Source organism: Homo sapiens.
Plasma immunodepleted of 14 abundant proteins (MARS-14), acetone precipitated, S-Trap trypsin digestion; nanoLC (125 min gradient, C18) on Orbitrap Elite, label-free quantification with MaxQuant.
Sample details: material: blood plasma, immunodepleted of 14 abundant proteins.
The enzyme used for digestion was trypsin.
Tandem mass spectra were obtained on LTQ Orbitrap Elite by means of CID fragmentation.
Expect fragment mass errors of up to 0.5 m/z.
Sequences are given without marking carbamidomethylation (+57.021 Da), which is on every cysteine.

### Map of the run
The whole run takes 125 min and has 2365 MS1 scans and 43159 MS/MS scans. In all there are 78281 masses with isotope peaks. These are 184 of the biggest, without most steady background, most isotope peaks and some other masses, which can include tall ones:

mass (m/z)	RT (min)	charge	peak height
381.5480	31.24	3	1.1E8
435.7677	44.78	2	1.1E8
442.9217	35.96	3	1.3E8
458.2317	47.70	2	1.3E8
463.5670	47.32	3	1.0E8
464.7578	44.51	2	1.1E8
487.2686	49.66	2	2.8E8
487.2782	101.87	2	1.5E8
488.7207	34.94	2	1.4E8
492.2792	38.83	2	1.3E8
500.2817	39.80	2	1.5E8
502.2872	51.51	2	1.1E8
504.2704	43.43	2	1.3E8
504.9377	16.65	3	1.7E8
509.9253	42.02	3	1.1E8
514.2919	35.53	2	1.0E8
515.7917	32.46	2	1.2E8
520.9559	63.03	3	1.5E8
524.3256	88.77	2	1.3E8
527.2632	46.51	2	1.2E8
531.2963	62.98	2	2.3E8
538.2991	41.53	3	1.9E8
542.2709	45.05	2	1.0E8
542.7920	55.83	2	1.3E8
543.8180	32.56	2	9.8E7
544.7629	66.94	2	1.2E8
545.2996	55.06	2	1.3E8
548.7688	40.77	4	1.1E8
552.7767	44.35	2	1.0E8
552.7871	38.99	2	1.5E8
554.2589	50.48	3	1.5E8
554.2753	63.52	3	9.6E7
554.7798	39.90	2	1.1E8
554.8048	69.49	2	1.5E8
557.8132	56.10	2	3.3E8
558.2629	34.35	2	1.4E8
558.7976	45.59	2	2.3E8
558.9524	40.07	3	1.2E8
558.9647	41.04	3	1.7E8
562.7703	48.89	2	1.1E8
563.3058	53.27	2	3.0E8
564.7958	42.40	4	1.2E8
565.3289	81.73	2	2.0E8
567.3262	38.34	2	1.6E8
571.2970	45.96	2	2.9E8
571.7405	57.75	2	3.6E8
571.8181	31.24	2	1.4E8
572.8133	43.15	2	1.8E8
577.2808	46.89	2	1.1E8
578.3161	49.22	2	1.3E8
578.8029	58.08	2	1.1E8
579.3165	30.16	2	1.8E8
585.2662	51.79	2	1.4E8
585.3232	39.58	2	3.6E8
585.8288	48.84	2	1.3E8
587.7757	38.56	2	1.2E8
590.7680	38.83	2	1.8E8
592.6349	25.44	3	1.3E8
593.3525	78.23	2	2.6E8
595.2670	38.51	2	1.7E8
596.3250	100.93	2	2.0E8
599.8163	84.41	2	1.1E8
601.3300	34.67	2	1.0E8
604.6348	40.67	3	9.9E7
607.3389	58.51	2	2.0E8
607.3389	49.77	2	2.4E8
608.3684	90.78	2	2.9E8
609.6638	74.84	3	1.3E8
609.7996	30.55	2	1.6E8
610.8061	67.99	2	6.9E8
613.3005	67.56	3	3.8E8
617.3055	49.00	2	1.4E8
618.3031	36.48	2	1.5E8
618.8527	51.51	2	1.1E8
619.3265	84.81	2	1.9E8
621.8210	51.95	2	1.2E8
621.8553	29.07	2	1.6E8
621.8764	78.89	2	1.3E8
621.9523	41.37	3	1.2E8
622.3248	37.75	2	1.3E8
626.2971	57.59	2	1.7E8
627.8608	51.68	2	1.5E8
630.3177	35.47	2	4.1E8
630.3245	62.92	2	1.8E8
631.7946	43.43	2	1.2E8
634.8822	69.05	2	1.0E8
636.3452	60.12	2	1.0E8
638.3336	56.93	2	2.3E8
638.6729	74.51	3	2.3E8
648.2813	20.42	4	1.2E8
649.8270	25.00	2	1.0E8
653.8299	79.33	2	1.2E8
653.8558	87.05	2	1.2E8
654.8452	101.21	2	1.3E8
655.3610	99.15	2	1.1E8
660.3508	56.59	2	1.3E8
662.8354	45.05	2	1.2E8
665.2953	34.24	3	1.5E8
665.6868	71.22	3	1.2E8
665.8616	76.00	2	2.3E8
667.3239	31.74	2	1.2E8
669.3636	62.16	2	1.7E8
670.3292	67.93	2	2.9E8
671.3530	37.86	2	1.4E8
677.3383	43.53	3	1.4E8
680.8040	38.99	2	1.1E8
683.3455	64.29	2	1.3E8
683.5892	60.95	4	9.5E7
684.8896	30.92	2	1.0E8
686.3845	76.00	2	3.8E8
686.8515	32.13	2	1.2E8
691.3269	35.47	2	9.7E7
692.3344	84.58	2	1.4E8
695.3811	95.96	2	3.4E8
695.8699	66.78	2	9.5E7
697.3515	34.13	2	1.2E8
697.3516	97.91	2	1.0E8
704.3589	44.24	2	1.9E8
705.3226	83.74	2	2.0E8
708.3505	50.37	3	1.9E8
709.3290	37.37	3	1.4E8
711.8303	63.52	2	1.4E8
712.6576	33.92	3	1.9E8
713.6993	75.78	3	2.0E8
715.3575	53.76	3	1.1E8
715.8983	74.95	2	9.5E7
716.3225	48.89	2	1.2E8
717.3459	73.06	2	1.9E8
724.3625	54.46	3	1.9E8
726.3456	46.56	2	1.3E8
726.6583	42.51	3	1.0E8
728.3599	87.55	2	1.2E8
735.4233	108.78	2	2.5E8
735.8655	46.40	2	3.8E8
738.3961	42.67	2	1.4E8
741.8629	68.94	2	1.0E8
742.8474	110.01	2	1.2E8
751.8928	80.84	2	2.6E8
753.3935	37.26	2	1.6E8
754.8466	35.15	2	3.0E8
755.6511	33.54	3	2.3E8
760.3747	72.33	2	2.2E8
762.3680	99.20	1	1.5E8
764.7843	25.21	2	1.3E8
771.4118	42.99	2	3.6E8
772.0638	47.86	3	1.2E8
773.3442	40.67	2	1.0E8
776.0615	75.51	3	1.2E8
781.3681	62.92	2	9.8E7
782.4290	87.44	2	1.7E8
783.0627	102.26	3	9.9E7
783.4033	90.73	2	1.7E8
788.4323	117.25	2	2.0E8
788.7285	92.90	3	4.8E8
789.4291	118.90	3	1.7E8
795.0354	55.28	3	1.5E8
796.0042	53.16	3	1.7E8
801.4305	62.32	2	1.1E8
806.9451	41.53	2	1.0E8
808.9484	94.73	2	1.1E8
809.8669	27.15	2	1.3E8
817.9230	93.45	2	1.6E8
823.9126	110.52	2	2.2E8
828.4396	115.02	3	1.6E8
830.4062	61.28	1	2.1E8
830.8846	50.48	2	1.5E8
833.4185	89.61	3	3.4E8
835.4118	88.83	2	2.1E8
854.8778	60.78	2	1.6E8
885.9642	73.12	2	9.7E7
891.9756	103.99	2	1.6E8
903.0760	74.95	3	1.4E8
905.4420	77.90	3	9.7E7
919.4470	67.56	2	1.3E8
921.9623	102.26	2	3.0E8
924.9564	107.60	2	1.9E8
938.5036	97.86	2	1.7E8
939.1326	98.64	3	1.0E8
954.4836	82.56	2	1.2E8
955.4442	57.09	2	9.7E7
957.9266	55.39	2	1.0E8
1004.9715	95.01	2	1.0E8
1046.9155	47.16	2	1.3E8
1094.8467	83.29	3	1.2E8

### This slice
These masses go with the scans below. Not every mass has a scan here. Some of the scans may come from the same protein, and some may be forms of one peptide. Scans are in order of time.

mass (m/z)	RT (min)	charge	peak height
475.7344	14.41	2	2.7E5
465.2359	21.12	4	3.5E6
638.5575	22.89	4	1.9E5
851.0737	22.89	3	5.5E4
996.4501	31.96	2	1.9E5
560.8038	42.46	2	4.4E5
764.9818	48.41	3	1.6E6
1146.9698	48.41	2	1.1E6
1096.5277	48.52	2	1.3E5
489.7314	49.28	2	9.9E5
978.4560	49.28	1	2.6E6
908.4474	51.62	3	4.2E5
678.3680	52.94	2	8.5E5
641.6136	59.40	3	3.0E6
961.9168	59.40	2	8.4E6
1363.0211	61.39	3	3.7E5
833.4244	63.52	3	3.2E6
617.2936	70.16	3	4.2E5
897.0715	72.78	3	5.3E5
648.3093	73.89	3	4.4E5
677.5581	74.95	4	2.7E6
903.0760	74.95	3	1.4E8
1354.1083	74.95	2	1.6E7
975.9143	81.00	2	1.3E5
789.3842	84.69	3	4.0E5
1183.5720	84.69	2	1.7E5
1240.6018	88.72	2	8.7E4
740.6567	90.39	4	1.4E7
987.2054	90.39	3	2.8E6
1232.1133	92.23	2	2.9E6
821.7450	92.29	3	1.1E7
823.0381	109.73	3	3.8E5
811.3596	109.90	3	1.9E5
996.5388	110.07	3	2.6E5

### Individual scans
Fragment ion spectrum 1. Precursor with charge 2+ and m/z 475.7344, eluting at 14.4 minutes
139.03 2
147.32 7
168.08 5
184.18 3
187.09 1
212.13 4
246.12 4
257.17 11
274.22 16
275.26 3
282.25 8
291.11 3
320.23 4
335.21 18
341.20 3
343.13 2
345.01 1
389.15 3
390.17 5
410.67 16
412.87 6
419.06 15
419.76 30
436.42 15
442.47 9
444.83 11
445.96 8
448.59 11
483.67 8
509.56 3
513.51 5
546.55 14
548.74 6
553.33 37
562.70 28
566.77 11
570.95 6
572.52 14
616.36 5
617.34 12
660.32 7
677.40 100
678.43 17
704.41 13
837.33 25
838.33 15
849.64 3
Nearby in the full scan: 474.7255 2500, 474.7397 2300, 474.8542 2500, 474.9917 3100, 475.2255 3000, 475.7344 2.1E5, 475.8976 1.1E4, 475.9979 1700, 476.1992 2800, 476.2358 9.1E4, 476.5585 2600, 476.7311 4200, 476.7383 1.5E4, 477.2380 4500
Fragment assignments: y_1 147.32, a_2 246.12, b_2 274.22, y_3 335.21, b_3 389.15, y_4 448.59, b_5 616.36, y_6-NH3 660.32, y_6 677.40, y_6 M+1 678.43, y_7 837.33, y_7 M+1 838.33
Top hit: LCDNLSTK
Confidence: firm
From: Vitamin D-binding protein (GC, P02774)

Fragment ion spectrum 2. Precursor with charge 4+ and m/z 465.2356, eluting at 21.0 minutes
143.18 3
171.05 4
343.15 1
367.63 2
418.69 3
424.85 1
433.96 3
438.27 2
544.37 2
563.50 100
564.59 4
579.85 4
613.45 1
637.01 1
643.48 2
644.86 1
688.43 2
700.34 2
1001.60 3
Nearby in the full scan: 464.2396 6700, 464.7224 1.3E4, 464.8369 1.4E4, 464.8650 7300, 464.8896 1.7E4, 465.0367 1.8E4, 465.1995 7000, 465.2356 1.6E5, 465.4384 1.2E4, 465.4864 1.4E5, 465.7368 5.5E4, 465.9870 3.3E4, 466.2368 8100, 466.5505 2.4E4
Fragment assignments: b_9(2+) or y_10(2+) 563.50, y_12(2+) 700.34
Top hit: CCHICKLPGRVMGIR isolated at M+1
Confidence: speculative
From: Exostosin-like 2 (EXTL2, Q9UBQ6), if the peptide is right

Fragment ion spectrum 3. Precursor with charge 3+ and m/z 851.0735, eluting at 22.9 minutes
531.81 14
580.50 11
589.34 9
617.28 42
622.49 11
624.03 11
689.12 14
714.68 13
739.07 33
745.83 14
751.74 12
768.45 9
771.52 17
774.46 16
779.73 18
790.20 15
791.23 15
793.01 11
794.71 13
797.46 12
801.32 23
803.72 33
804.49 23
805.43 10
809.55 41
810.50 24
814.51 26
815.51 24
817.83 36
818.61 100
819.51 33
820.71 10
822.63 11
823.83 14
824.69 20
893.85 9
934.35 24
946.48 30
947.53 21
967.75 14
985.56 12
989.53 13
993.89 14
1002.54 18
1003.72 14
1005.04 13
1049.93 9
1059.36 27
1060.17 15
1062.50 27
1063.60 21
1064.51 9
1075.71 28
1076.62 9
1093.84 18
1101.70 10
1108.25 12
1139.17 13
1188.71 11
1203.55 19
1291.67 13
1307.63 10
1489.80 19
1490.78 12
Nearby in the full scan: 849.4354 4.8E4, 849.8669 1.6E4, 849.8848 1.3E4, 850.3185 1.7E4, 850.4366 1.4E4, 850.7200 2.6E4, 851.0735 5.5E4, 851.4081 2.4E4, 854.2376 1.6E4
Fragment assignments: b_8(2+) 531.81, b_9(2+) 580.50, b_4 617.28, b_12(2+) 739.07, y_13(2+) 745.83, b_13(2+) 803.72, y_14(2+) 809.55, b_7 934.35, y_8 946.48, y_8 M+1 947.53, b_17(2+) 1002.54, b_18(2+) 1059.36, b_8 1062.50, b_8 M+1 1063.60, b_19(2+) 1139.17, b_20(2+) 1203.55, y_11 1291.67, y_13 1489.80, y_13 M+1 1490.78
Top hit: YRCHPGYKPTTDEPTTVICQK
Confidence: firm
From: C4b-binding protein alpha chain (C4BPA, P04003)

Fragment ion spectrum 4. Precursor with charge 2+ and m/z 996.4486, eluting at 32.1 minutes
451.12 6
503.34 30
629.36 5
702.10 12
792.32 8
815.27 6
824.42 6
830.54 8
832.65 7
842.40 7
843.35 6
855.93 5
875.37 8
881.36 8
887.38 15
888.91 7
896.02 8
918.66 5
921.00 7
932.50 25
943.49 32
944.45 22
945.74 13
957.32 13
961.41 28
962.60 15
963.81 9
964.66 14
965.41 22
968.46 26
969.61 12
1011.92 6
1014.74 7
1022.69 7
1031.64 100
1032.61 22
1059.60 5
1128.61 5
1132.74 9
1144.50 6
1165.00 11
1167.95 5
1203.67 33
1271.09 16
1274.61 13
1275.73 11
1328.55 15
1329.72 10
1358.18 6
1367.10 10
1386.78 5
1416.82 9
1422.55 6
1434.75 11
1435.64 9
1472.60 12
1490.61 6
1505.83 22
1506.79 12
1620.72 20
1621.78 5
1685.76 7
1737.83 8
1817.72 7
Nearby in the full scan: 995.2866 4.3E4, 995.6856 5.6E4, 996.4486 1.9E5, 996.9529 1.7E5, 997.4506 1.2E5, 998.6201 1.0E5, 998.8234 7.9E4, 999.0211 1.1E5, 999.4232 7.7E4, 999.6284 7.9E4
Fragment assignments: y_4 503.34, y_7 830.54, y_17(2+) 875.37, y_8 887.38, b_10-H2O 943.49, b_10 961.41, b_10 M+1 962.60, y_10 1031.64, y_10 M+1 1032.61, y_11-H2O 1128.61, b_13-H2O 1144.50, y_12 1203.67, y_13 1274.61, y_13 M+1 1275.73, y_14-H2O 1416.82, y_14 1434.75, y_14 M+1 1435.64, b_16-NH3 1472.60, y_15 1505.83, y_15 M+1 1506.79, y_16 1620.72, y_16 M+1 1621.78, b_18-H2O 1685.76, b_19 1817.72
Top hit: EGGKDACAGDSGGPMVTLNR
Confidence: firm
From: Mannan-binding lectin serine protease 1 (MASP1, P48740)

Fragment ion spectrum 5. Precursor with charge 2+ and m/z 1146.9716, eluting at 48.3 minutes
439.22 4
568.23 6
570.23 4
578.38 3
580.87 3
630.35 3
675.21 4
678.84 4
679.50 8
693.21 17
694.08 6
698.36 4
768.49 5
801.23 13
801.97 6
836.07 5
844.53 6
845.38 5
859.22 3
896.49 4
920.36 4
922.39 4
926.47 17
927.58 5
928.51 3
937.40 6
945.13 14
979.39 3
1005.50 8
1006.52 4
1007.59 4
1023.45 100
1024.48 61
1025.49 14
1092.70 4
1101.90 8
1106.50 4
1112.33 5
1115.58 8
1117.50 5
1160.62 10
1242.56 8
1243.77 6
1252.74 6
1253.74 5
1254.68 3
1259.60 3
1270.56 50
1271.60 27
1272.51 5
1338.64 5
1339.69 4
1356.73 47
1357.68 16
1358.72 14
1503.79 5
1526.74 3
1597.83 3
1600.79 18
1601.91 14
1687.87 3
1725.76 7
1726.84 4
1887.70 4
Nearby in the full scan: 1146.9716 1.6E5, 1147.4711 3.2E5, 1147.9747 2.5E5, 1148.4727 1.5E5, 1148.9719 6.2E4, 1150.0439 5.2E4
Fragment assignments: y_4 568.23, a_5 578.38, y_10(2+) 580.87, y_11(2+) 630.35, b_6-H2O 675.21, y_12(2+) 678.84, b_6 693.21, b_6 M+1 694.08, y_6 768.49, y_14(2+) 801.23, y_15(2+) 844.53, b_8-NH3 920.36, y_8 926.47, y_8 M+1 927.58, b_8 937.40, y_17(2+) 945.13, y_9-H2O 1005.50, y_9 1023.45, y_9 M+1 1024.48, b_10-H2O 1115.58, y_10 1160.62, y_11-NH3 or a_11 1242.56, y_11 1259.60, b_11 1270.56, b_11 M+1 1271.60, y_12-H2O 1338.64, y_12 1356.73, y_12 M+1 1357.68, y_13 1503.79, y_14 1600.79, y_14 M+1 1601.91, y_15 1687.87, b_16 1725.76, b_16 M+1 1726.84
Top hit: (+27.99)-SCESNSPFPVHPGTAECCTK
Confidence: good
Also possible: S(+27.99)CESNSPFPVHPGTAECCTK, speculative
The site of the modification is ambiguous.
From: Vitamin D-binding protein (GC, P02774)

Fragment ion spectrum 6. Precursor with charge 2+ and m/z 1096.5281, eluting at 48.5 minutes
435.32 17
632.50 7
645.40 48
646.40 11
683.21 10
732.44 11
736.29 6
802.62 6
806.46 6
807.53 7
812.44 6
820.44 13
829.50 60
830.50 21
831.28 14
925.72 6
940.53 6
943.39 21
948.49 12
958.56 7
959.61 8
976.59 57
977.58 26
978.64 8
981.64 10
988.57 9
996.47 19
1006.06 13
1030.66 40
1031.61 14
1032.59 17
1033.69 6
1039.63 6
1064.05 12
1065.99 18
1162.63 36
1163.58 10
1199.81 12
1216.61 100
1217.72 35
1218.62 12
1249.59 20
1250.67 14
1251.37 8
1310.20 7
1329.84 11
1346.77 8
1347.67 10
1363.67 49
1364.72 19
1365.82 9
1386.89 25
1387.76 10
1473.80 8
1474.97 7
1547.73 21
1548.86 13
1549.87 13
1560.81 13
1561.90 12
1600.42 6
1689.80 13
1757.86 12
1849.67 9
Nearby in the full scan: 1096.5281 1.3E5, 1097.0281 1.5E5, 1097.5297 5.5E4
Fragment assignments: y_3 435.32, b_5 632.50, y_5 645.40, y_5 M+1 646.40, y_6 732.44, b_7 806.46, y_7-NH3 812.44, y_7 829.50, y_7 M+1 830.50, y_8 943.39, b_9-H2O 958.56, b_9 976.59, b_9 M+1 977.58, y_9 1030.66, y_9 M+1 1031.61, y_18(2+) 1032.59, b_10 1162.63, b_10 M+1 1163.58, y_10 1216.61, y_10 M+1 1217.72, b_11 1249.59, b_11 M+1 1250.67, y_11 1329.84, b_12 1363.67, b_12 M+1 1364.72, y_12 1386.89, y_12 M+1 1387.76, y_13 1473.80, y_13 M+1 1474.97, b_14 1547.73, b_14 M+1 1548.86, y_14 1560.81, y_14 M+1 1561.90, y_15 1689.80, b_16 1757.86
Top hit: KTICESSGIWSNPSPICQK
Confidence: firm
From: L-selectin (SELL, P14151)

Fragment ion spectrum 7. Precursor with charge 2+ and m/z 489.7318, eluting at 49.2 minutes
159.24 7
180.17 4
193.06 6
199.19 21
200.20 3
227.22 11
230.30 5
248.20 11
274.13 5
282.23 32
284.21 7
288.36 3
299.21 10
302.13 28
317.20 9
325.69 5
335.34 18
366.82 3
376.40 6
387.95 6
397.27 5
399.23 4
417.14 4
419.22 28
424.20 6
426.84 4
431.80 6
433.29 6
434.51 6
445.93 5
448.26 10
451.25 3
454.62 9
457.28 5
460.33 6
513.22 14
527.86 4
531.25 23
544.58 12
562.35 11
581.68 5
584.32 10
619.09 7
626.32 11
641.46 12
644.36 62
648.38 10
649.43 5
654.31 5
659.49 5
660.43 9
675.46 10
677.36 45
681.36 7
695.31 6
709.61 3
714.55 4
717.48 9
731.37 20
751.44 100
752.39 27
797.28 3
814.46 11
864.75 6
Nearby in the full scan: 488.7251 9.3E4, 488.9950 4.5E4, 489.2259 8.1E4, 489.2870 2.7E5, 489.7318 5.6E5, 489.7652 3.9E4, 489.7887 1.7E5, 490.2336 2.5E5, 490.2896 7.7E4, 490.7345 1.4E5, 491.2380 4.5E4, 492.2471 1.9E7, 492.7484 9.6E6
Relative to scan 1, this peptide measures about 27.99 Da heavier. Shared peaks include scan 1's y_3, y_4 and y_6. Shifted by that mass: that scan's b_2 to 302.13, b_3 to 417.14, b_5 to 644.36.
Fragment assignments: y_2 248.20, a_2 274.13, b_2-H2O 284.21, b_2 302.13, y_3-H2O 317.20, y_3 335.34, b_3-H2O 399.23, b_3 417.14, y_7(2+) 419.22, y_4 448.26, b_4-H2O 513.22, b_4 531.25, y_5 562.35, b_5-H2O 626.32, b_5 644.36, y_6-NH3 660.43, y_6 677.36, b_6 731.37, b_7-H2O 814.46
Top hit: (+27.99)-LCDNLSTK
Confidence: good
From: Vitamin D-binding protein (GC, P02774)

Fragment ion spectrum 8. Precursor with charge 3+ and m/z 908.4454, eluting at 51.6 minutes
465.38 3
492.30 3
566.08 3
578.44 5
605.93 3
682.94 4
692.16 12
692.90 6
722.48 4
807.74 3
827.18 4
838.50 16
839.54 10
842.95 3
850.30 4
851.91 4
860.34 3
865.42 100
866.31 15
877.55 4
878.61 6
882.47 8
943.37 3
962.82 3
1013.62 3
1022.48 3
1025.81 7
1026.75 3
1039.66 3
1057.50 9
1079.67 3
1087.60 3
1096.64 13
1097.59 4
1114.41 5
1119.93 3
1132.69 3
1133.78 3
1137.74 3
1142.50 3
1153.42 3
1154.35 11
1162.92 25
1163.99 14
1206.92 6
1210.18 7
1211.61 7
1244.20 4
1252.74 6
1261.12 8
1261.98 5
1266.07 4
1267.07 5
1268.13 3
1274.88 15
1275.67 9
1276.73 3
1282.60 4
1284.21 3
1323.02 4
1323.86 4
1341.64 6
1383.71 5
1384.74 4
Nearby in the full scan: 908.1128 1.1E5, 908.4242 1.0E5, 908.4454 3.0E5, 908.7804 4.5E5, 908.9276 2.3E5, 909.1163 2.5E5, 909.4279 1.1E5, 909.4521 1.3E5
Fragment assignments: y_11(2+) 692.16, y_7 838.50, y_7 M+1 839.54, b_14(2+) 865.42, y_16(2+) 1013.62, y_17(2+) 1057.50, y_9 or y_19-H2O(2+) 1154.35, y_19(2+) 1162.92, b_21(2+) 1274.88, b_11 1341.64
Top hit: EIRPN(+0.98)STVQWEEVCRPWVSGHR
Confidence: speculative
Also possible: EIRPNSTVQWEEVCRPWVSGHR isolated at M+1, speculative; EIRPNSTVQWEEVCR(+0.98)PWVSGHR, speculative
From: Coagulation factor XIII A chain (F13A1, P00488), if the peptide is right

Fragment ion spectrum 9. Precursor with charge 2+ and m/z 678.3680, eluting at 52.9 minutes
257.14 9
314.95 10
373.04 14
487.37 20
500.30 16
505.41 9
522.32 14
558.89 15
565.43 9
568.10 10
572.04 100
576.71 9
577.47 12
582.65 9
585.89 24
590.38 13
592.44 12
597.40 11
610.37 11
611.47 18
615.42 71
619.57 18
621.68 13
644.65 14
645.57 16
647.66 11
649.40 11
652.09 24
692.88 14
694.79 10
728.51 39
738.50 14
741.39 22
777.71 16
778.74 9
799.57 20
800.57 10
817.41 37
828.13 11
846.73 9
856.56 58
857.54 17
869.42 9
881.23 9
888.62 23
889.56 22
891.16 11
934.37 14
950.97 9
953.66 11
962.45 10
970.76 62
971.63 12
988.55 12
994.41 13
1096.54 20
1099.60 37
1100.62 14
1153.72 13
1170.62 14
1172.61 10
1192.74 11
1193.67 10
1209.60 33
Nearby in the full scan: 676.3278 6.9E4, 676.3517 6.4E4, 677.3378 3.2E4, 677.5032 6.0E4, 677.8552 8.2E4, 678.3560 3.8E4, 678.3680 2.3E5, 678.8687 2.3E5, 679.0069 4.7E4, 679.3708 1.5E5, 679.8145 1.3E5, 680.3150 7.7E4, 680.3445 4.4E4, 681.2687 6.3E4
Fragment assignments: b_3 257.14, y_4 487.37, b_5 500.30, y_11(2+) 585.89, y_5-H2O 597.40, b_7-H2O 610.37, y_5 615.42, y_6 728.51, b_8 741.39, y_7 799.57, y_7 M+1 800.57, y_8 856.56, y_8 M+1 857.54, b_9 869.42, y_9 970.76, y_9 M+1 971.63, b_11 1096.54, y_10 1099.60, y_10 M+1 1100.62, y_11 1170.62, b_12 1209.60
Top hit: NAAENGAIQNLIK
Confidence: firm
From: Mannose-binding protein C (MBL2, P11226)

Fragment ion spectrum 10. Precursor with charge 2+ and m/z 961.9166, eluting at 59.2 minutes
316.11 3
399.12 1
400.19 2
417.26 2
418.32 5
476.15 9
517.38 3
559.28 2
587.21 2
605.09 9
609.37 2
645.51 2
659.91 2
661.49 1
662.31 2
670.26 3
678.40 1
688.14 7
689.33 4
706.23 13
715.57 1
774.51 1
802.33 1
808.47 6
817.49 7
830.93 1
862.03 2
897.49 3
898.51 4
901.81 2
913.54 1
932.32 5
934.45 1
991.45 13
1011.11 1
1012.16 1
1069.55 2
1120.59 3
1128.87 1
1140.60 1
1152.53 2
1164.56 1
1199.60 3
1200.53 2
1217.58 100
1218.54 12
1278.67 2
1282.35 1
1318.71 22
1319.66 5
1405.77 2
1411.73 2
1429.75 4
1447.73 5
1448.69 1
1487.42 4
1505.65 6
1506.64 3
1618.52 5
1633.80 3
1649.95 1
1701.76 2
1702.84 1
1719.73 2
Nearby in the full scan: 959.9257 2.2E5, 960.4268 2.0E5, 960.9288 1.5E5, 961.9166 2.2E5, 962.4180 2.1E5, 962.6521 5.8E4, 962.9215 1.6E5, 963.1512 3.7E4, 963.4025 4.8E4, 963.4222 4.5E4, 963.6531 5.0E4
Fragment assignments: y_4-H2O 400.19, y_4 418.32, b_3 476.15, y_5 517.38, b_4-H2O 587.21, b_4 605.09, y_6 645.51, y_12(2+) 659.91, b_5-H2O 688.14, b_5-H2O M+1 689.33, b_5 706.23, y_7 774.51, y_14-H2O(2+) 808.47, y_14(2+) 817.49, b_7 932.32, y_9 991.45, y_10 1120.59, y_11-H2O 1199.60, y_11 1217.58, y_11 M+1 1218.54, y_12 1318.71, y_12 M+1 1319.66, y_13-H2O 1429.75, y_13 1447.73, y_13 M+1 1448.69, b_12 1505.65, b_12 M+1 1506.64, b_13 1618.52, y_14 1633.80, b_14-H2O 1701.76, b_14-H2O M+1 1702.84, b_14 1719.73
Top hit: CEWETPEGCEQVLTGK
Confidence: firm
From: C4b-binding protein alpha chain (C4BPA, P04003)

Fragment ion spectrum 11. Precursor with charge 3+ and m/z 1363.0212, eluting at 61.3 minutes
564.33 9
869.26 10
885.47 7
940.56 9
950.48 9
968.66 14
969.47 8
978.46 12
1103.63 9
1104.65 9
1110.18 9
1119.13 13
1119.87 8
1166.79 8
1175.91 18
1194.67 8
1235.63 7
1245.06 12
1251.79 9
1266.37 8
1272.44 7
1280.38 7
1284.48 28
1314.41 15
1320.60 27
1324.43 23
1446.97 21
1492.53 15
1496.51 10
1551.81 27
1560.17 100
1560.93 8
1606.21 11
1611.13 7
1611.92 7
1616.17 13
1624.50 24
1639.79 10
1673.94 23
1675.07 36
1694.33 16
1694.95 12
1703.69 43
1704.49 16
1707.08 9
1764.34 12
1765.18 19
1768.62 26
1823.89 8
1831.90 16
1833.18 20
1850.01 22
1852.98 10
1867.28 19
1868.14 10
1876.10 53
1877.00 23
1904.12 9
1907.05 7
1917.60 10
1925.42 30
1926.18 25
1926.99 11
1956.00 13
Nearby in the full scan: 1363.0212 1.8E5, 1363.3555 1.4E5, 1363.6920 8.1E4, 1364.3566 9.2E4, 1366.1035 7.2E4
Fragment assignments: b_16(2+) 869.26, b_9-H2O 950.48, y_19(2+) 978.46, y_10 1103.63, y_22-H2O(2+) 1110.18, y_22(2+) 1119.13, y_23-H2O(2+) 1166.79, y_23(2+) 1175.91, b_11 1194.67, y_25-H2O(2+) 1280.38, y_28(2+) 1446.97, b_29(2+) 1492.53, y_30(2+) 1560.17, y_31(2+) 1624.50, y_16 1673.94, y_32(2+) 1675.07, y_33(2+) 1703.69, b_33(2+) 1707.08, b_34(2+) 1764.34, b_17-H2O 1831.90, b_17 1850.01, y_36(2+) 1876.10, b_18 1907.05, y_37(2+) 1925.42
Top hit: VHVSEEGTEPEAMLQVLGPKPALPAGTEDTAKEDAANRK isolated at M+1
Confidence: fair
From: Gelsolin (GSN, P06396), if the peptide is right

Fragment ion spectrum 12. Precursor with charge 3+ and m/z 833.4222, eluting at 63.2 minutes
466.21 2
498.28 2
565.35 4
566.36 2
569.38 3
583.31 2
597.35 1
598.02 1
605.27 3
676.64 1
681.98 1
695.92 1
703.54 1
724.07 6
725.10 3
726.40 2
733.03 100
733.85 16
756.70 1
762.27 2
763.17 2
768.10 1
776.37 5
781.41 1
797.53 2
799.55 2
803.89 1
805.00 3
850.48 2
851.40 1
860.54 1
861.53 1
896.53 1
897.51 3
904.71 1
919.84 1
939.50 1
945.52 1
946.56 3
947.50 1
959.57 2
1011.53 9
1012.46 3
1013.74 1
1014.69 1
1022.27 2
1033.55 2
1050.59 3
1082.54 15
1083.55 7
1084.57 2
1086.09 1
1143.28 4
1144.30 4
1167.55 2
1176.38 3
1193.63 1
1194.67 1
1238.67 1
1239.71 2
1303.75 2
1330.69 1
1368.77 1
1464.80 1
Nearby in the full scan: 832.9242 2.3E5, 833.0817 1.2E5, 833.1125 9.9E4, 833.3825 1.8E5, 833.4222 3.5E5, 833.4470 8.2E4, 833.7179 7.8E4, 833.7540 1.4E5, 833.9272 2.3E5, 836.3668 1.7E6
Fragment assignments: nothing assigned
Top hit: unassigned

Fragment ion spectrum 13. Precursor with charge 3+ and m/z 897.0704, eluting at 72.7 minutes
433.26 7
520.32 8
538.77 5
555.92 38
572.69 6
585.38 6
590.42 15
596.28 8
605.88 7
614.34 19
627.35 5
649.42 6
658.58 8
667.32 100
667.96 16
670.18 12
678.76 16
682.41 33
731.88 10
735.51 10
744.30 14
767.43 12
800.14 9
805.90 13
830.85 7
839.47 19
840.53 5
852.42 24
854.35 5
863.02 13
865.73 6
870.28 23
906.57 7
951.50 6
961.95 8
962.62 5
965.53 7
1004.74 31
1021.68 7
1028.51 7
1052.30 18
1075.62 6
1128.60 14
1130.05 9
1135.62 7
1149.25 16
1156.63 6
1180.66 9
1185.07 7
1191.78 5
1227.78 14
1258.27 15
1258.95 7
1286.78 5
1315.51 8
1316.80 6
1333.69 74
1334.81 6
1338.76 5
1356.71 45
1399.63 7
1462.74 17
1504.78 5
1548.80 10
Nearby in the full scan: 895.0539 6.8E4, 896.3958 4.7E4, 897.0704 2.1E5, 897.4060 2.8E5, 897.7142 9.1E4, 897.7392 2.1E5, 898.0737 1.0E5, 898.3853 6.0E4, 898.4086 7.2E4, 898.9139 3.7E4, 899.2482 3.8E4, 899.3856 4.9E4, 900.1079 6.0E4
Fragment assignments: nothing assigned
Top hit: unidentified

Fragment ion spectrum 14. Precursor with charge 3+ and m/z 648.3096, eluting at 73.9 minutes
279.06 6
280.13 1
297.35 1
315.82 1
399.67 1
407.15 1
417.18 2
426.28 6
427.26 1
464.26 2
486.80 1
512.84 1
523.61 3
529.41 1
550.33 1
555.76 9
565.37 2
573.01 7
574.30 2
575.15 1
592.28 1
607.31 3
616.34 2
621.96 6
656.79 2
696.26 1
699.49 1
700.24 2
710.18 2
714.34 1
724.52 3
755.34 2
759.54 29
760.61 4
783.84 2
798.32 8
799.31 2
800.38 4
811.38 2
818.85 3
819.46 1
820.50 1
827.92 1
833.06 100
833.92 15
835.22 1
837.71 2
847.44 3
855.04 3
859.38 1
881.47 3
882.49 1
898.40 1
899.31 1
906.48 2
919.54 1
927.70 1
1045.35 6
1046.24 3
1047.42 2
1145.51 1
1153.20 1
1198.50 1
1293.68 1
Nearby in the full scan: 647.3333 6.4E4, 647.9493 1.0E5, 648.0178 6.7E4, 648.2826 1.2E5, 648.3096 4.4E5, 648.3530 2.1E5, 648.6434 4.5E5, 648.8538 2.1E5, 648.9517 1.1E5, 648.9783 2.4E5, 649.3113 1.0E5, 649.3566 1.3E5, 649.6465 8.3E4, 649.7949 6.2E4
Fragment assignments: nothing assigned
Top hit: no peptide assigned

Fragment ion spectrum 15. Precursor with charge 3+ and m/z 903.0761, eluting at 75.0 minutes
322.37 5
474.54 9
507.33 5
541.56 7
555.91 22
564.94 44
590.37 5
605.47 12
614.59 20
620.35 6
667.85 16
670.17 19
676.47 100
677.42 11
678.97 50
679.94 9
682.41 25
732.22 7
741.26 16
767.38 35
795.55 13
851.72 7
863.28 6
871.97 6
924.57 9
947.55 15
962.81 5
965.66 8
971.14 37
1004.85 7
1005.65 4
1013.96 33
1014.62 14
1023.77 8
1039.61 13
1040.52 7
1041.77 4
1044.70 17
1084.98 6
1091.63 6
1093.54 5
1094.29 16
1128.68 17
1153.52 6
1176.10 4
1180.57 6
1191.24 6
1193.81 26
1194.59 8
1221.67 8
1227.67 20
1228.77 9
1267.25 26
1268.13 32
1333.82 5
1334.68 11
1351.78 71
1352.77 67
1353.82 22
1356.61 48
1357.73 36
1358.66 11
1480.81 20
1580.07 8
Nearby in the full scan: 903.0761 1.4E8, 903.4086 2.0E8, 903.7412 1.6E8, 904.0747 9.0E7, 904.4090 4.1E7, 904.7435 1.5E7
Fragment assignments: y_2 322.37, b_9(2+) 564.94, b_10(2+) 614.59, b_5 620.35, b_11-H2O(2+) 670.17, y_11(2+) 676.47, b_11(2+) 678.97, y_5 682.41, y_12(2+) 741.26, b_6 767.38, y_6 795.55, y_14(2+) 871.97, y_7 924.57, b_8-H2O 947.55, b_8 965.66, y_16(2+) 971.14, b_17(2+) 1013.96, y_8 1039.61, y_8 M+1 1040.52, y_17(2+) 1044.70, b_18(2+) 1093.54, b_9 1128.68, y_9 1153.52, b_20(2+) 1193.81, y_20(2+) 1221.67, b_10 1227.67, b_10 M+1 1228.77, b_21(2+) 1267.25, y_11-H2O 1333.82, y_11-NH3 1334.68, y_11 1351.78, y_11 M+1 1352.77, b_11 1356.61, b_11 M+1 1357.73, y_12 1480.81
Top hit: HQPQEFPTYVEPTNDEICEAFR
Confidence: firm
From: Vitamin D-binding protein (GC, P02774)

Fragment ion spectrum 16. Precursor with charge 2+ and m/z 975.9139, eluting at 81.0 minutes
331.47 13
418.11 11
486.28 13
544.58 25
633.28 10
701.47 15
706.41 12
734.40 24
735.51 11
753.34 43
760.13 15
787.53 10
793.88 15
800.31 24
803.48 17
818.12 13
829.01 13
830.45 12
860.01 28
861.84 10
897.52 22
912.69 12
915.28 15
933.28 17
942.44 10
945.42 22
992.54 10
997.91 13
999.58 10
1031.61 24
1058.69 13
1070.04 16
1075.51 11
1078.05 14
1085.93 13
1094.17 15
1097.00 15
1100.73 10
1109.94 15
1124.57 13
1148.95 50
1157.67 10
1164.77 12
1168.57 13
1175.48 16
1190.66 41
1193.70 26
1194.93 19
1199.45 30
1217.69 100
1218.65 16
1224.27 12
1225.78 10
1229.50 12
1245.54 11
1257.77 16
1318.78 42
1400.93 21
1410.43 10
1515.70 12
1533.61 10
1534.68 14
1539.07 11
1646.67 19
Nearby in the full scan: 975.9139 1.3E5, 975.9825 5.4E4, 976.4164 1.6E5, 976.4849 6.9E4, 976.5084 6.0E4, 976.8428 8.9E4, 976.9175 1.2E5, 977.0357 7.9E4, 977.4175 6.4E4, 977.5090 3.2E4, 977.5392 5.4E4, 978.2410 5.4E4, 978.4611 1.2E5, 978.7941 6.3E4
Fragment assignments: b_3-H2O 486.28, b_4 633.28, a_5 706.41, b_5 734.40, b_5 M+1 735.51, a_6 803.48, b_7-H2O 942.44, b_8-H2O 999.58, y_11 1217.69, y_11 M+1 1218.65, y_12 1318.78, b_12-H2O 1515.70, b_12 1533.61, b_13 1646.67
Top hit: (+27.99)-CEWETPEGCEQVLTGK
Confidence: speculative
From: C4b-binding protein alpha chain (C4BPA, P04003), if the peptide is right

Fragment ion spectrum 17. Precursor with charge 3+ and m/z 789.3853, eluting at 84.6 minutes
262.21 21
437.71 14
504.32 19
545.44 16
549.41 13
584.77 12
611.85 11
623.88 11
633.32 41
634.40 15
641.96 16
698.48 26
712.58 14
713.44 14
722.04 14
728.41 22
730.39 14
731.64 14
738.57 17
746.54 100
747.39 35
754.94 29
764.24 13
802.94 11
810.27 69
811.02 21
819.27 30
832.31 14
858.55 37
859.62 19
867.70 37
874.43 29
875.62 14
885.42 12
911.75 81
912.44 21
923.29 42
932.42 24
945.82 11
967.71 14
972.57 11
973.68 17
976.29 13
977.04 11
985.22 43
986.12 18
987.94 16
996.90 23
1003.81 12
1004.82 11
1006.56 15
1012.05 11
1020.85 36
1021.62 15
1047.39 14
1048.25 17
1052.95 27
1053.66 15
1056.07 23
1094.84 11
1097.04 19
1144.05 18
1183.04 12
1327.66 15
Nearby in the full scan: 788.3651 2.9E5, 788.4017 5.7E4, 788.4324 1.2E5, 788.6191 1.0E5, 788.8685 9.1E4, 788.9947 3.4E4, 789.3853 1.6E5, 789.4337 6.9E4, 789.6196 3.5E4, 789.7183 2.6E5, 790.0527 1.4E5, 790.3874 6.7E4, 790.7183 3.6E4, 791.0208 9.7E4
Fragment assignments: y_2 262.21, y_4 504.32, b_6 545.44, y_10(2+) 611.85, y_5 633.32, y_5 M+1 634.40, y_6-H2O 728.41, b_8 730.39, y_6 746.54, y_6 M+1 747.39, y_13(2+) 754.94, y_14(2+) 819.27, b_9 858.55, b_9 M+1 859.62, b_17(2+) 867.70, y_7 874.43, y_7 M+1 875.62, y_16(2+) 911.75, b_18-H2O(2+) 923.29, b_18(2+) 932.42, b_10 972.57, y_17(2+) 985.22, b_19(2+) 996.90, y_18(2+) 1020.85, b_20(2+) 1052.95, y_19(2+) 1056.07, b_14-H2O 1327.66
Top hit: AALAAFNAQNN(+0.98)GSNFQLEEISR
Confidence: good
Also possible: AALAAFNAQN(+0.98)NGSNFQLEEISR, speculative
The site of the modification is ambiguous.
From: Alpha-2-HS-glycoprotein (AHSG, P02765)

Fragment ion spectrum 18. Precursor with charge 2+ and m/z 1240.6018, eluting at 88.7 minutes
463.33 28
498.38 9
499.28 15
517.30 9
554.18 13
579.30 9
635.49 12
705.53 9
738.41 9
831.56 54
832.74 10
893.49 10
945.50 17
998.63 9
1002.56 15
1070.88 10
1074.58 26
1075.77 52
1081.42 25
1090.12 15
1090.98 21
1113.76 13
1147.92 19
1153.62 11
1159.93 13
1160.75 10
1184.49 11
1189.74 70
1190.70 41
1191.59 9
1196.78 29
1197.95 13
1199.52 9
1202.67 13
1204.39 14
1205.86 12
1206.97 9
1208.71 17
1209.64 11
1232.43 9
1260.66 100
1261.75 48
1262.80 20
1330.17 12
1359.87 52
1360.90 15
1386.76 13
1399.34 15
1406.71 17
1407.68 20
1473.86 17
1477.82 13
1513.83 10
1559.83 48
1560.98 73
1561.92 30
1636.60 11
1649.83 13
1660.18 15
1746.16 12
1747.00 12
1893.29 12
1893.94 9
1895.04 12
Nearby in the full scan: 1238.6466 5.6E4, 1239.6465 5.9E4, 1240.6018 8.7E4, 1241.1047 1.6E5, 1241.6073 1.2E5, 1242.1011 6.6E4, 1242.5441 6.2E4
Fragment assignments: y_5-H2O 498.38, y_5-NH3 499.28, y_8 831.56, y_8 M+1 832.74, a_10 893.49, y_9 945.50, y_10 1074.58, y_22(2+) 1090.12, y_11 1189.74, y_11 M+1 1190.70, b_13-H2O 1202.67, y_12 1260.66, y_12 M+1 1261.75, y_13 1359.87, y_13 M+1 1360.90, b_15 1406.71, y_15 1559.83, b_17 1649.83, b_19 1893.94, b_19 M+1 1895.04
Top hit: VSN(+0.98)GAGTM(+15.99)SVSLVADENPFAQGALK
Confidence: good
From: Gelsolin (GSN, P06396)

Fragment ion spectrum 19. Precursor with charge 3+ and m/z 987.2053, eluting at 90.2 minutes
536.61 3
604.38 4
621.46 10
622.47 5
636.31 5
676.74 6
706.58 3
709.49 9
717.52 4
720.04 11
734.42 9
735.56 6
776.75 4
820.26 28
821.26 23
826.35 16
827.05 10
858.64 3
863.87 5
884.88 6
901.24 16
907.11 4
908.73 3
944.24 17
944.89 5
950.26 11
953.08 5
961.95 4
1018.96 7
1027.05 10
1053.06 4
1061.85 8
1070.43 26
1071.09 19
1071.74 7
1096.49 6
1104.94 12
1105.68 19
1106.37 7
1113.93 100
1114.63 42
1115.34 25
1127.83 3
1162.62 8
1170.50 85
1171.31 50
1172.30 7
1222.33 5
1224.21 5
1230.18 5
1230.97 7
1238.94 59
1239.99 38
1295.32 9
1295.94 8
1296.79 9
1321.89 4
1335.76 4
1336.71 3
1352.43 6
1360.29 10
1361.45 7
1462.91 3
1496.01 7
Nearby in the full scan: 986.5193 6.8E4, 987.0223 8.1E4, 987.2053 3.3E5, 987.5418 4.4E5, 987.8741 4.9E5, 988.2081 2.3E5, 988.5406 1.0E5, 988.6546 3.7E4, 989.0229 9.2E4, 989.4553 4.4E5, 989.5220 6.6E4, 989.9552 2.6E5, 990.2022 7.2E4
Fragment assignments: b_5-NH3 604.38, b_5 621.46, b_5 M+1 622.47, y_6 709.49, y_12(2+) 720.04, b_6 734.42, y_13(2+) 776.75, y_14(2+) 820.26, y_22(3+) 826.35, y_18(2+) 1027.05, y_19(2+) 1070.43, y_20-H2O(2+) or y_20-NH3(2+) 1104.94, y_20(2+) 1113.93, y_21(2+) 1170.50, b_22(2+) 1224.21, y_22(2+) 1238.94, y_23(2+) 1295.32
Top hit: LQELHLSSNGLESLSPEFLRPVPQLR
Confidence: firm
From: Leucine-rich alpha-2-glycoprotein (LRG1, P02750)

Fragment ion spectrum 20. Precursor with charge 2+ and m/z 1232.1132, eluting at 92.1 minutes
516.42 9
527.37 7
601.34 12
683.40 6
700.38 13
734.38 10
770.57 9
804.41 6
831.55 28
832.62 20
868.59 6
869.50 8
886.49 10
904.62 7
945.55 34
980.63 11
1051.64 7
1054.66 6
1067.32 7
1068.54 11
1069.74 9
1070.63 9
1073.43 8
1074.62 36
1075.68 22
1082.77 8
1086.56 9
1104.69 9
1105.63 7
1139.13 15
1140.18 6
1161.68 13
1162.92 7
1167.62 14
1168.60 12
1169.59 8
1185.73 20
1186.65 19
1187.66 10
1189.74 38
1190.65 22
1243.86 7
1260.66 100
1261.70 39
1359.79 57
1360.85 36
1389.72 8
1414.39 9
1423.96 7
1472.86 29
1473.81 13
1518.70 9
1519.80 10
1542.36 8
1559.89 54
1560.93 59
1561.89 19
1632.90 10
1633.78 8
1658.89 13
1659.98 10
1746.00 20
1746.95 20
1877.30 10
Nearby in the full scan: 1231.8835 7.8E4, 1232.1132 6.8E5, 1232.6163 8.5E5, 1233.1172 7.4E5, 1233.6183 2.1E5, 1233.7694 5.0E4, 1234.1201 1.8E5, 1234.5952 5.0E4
Compared with scan 18, the neutral mass is about 16.98 Da lighter. Recurring here: that scan's y_8, y_9, y_10, y_11, y_12, y_13 and y_15. Shifted by that mass: scan 18's b_15 to 1389.72, b_17 to 1632.90.
Fragment assignments: y_5 516.42, b_8-H2O 700.38, y_7 734.38, y_8 831.55, b_10-H2O 886.49, b_10 904.62, y_9 945.55, y_19-H2O(2+) 980.63, y_10 1074.62, y_10 M+1 1075.68, b_12-H2O 1086.56, b_12 1104.69, b_12 M+1 1105.63, y_23(2+) 1139.13, b_13-H2O 1185.73, y_11 1189.74, y_11 M+1 1190.65, y_12 1260.66, y_12 M+1 1261.70, y_13 1359.79, y_13 M+1 1360.85, b_15 1389.72, y_14 1472.86, y_14 M+1 1473.81, b_16 1518.70, b_16 M+1 1519.80, y_15 1559.89, y_15 M+1 1560.93, b_17 1632.90, b_17 M+1 1633.78, y_16 1658.89, y_16 M+1 1659.98, y_17 1746.00, y_17 M+1 1746.95
Top hit: VSNGAGTMSVSLVADENPFAQGALK
Confidence: firm
From: Gelsolin (GSN, P06396)

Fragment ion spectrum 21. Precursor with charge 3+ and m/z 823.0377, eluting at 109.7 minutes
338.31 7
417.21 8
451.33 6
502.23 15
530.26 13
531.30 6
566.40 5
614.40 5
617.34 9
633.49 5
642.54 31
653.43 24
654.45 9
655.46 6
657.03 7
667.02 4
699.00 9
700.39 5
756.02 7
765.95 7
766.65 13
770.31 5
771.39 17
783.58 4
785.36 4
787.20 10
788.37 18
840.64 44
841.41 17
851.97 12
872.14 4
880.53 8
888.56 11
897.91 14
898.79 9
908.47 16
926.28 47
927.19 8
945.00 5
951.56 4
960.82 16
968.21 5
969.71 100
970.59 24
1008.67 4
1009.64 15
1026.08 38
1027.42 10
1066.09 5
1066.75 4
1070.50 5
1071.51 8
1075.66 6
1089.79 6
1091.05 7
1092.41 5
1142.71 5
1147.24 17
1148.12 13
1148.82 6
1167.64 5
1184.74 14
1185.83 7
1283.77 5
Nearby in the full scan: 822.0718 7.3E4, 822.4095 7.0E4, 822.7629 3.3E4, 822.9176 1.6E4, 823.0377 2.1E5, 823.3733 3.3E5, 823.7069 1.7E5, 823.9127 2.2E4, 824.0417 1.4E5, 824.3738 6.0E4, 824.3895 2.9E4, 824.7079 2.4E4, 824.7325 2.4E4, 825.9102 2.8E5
Fragment assignments: y_2 338.31, b_4 417.21, y_3 451.33, b_5 530.26, y_4 566.40, b_6 617.34, y_10(2+) 642.54, y_5 653.43, y_5 M+1 654.45, y_11(2+) 699.00, y_6 766.65, b_8-H2O 770.31, b_8-NH3 771.39, b_14-H2O(2+) 785.36, b_8 788.37, y_13(2+) 840.64, y_7 880.53, y_14-H2O(2+) 888.56, y_14(2+) 897.91, y_15(2+) 926.28, b_17(2+) 951.56, y_16(2+) 969.71, y_8 1008.67, y_17(2+) 1026.08, b_10 1071.51, b_20(2+) 1147.24, b_11 1184.74, b_11 M+1 1185.83, y_10 1283.77
Top hit: DGFD(-18.01)ISGNPWICDQNLSDLYR
Confidence: tentative
Also possible: D(-18.01)GFDISGNPWICDQNLSDLYR, speculative
The site of the modification is ambiguous.
From: Leucine-rich alpha-2-glycoprotein (LRG1, P02750)

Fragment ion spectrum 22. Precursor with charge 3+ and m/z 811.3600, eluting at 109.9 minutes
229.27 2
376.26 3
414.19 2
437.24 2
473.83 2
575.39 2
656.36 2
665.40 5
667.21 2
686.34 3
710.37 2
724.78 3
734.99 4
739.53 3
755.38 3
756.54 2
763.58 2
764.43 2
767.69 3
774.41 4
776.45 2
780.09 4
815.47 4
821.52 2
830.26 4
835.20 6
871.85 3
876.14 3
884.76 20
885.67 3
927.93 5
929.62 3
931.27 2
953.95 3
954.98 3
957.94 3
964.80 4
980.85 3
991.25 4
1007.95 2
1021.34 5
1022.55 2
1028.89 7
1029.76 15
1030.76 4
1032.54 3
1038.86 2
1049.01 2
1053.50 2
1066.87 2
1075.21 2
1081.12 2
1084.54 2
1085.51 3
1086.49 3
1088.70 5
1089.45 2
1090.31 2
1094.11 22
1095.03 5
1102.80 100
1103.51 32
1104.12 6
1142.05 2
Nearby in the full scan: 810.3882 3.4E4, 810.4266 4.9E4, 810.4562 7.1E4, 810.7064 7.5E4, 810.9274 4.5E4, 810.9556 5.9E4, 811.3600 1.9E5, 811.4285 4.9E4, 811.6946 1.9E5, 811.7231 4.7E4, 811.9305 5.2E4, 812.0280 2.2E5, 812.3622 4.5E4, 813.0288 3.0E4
Fragment assignments: y_3 376.26, y_5 665.40, y_6 764.43, b_7 815.47, b_16(2+) 884.76, y_9 1085.51, b_19(2+) 1102.80
Top hit: N(+0.98)GQWNDVPCSTSHLAVCEFPI
Confidence: tentative
Also possible: NGQWN(+0.98)DVPCSTSHLAVCEFPI, speculative
The site of the modification is ambiguous.
From: Mannose-binding protein C (MBL2, P11226), if the peptide is right

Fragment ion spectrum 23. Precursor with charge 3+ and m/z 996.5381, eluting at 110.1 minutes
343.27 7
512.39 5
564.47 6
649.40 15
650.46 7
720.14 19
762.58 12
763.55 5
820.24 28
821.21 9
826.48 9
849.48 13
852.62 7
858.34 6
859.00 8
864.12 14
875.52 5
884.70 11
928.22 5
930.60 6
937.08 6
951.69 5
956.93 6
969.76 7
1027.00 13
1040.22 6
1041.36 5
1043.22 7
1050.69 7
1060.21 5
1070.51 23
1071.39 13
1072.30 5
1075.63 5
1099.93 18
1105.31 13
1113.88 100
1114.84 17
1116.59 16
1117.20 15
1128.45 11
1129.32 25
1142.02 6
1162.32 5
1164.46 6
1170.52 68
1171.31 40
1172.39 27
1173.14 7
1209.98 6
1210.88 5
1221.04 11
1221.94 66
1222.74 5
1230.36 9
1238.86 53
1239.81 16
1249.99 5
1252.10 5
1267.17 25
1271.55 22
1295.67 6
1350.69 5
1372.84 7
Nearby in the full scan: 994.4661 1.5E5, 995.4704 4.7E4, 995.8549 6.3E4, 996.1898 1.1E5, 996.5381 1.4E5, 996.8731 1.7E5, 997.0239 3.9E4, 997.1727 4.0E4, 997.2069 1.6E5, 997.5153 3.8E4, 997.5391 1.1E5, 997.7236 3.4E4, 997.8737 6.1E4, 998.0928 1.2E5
Fragment assignments: b_4 512.39, b_5 649.40, b_5 M+1 650.46, y_12(2+) 720.14, b_6 762.58, b_6 M+1 763.55, y_14(2+) 820.24, y_22(3+) 826.48, b_7 849.48, y_23(3+) 864.12, y_15(2+) 884.70, y_17(2+) 969.76, y_18(2+) 1027.00, b_9 1050.69, y_19(2+) 1070.51, y_20(2+) 1113.88, y_21(2+) 1170.52, y_22(2+) 1238.86
Top hit: (+27.99)-LQELHLSSNGLESLSPEFLRPVPQLR
Confidence: tentative
From: Leucine-rich alpha-2-glycoprotein (LRG1, P02750), if the peptide is right

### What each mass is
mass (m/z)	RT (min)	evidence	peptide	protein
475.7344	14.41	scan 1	LCDNLSTK	GC
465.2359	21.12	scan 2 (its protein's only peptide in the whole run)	CCHICKLPGRVMGIR isolated at M+1 (only a guess)	EXTL2, if the peptide is right (rests on one peptide)
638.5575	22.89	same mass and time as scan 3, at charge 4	YRCHPGYKPTTDEPTTVICQK	C4BPA
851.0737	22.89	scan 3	YRCHPGYKPTTDEPTTVICQK	C4BPA
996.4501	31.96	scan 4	EGGKDACAGDSGGPMVTLNR	MASP1
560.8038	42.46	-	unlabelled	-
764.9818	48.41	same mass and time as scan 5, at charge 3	(+27.99)-SCESNSPFPVHPGTAECCTK (site uncertain)	GC
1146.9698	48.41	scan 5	(+27.99)-SCESNSPFPVHPGTAECCTK (site uncertain)	GC
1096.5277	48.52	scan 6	KTICESSGIWSNPSPICQK	SELL
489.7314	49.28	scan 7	(+27.99)-LCDNLSTK	GC
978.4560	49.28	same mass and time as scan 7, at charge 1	(+27.99)-LCDNLSTK	GC
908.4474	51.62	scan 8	EIRPN(+0.98)STVQWEEVCRPWVSGHR (only a guess)	F13A1, if the peptide is right
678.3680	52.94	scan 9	NAAENGAIQNLIK	MBL2
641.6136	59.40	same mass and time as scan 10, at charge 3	CEWETPEGCEQVLTGK	C4BPA
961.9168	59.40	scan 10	CEWETPEGCEQVLTGK	C4BPA
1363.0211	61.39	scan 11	VHVSEEGTEPEAMLQVLGPKPALPAGTEDTAKEDAANRK isolated at M+1 (uncertain)	GSN, if the peptide is right
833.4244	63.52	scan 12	unlabelled	-
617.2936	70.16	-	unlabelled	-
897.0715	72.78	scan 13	unlabelled	-
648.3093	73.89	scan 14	unlabelled	-
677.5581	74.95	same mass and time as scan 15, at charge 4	HQPQEFPTYVEPTNDEICEAFR	GC
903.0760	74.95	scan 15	HQPQEFPTYVEPTNDEICEAFR	GC
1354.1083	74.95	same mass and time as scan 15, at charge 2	HQPQEFPTYVEPTNDEICEAFR	GC
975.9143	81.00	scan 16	(+27.99)-CEWETPEGCEQVLTGK (only a guess)	C4BPA, if the peptide is right
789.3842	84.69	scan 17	AALAAFNAQNN(+0.98)GSNFQLEEISR (site uncertain)	AHSG
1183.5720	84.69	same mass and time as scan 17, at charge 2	AALAAFNAQNN(+0.98)GSNFQLEEISR (site uncertain)	AHSG
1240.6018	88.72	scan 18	VSN(+0.98)GAGTM(+15.99)SVSLVADENPFAQGALK	GSN
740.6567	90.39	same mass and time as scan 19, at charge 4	LQELHLSSNGLESLSPEFLRPVPQLR	LRG1
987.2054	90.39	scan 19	LQELHLSSNGLESLSPEFLRPVPQLR	LRG1
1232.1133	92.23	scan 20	VSNGAGTMSVSLVADENPFAQGALK	GSN
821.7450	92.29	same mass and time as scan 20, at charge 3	VSNGAGTMSVSLVADENPFAQGALK	GSN
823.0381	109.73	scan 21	DGFD(-18.01)ISGNPWICDQNLSDLYR (site uncertain)	LRG1
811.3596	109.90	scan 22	N(+0.98)GQWNDVPCSTSHLAVCEFPI (uncertain)	MBL2, if the peptide is right
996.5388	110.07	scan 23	(+27.99)-LQELHLSSNGLESLSPEFLRPVPQLR (only a guess)	LRG1, if the peptide is right

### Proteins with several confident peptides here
- Scans 1, 5, 7 and 15: 3 peptides of Vitamin D-binding protein (GC, P02774). These scans cover residues 95-114, 128-149 and 285-292 of its 474 residues.
- Scans 3 and 10: 2 peptides of C4b-binding protein alpha chain (C4BPA, P04003). These scans cover residues 330-350 and 538-553 of its 597 residues. Scan 16 may belong here too.
- Scans 19 and 21: 2 peptides of Leucine-rich alpha-2-glycoprotein (LRG1, P02750). These scans cover residues 94-119 and 292-312 of its 347 residues. Scan 23 may belong here too.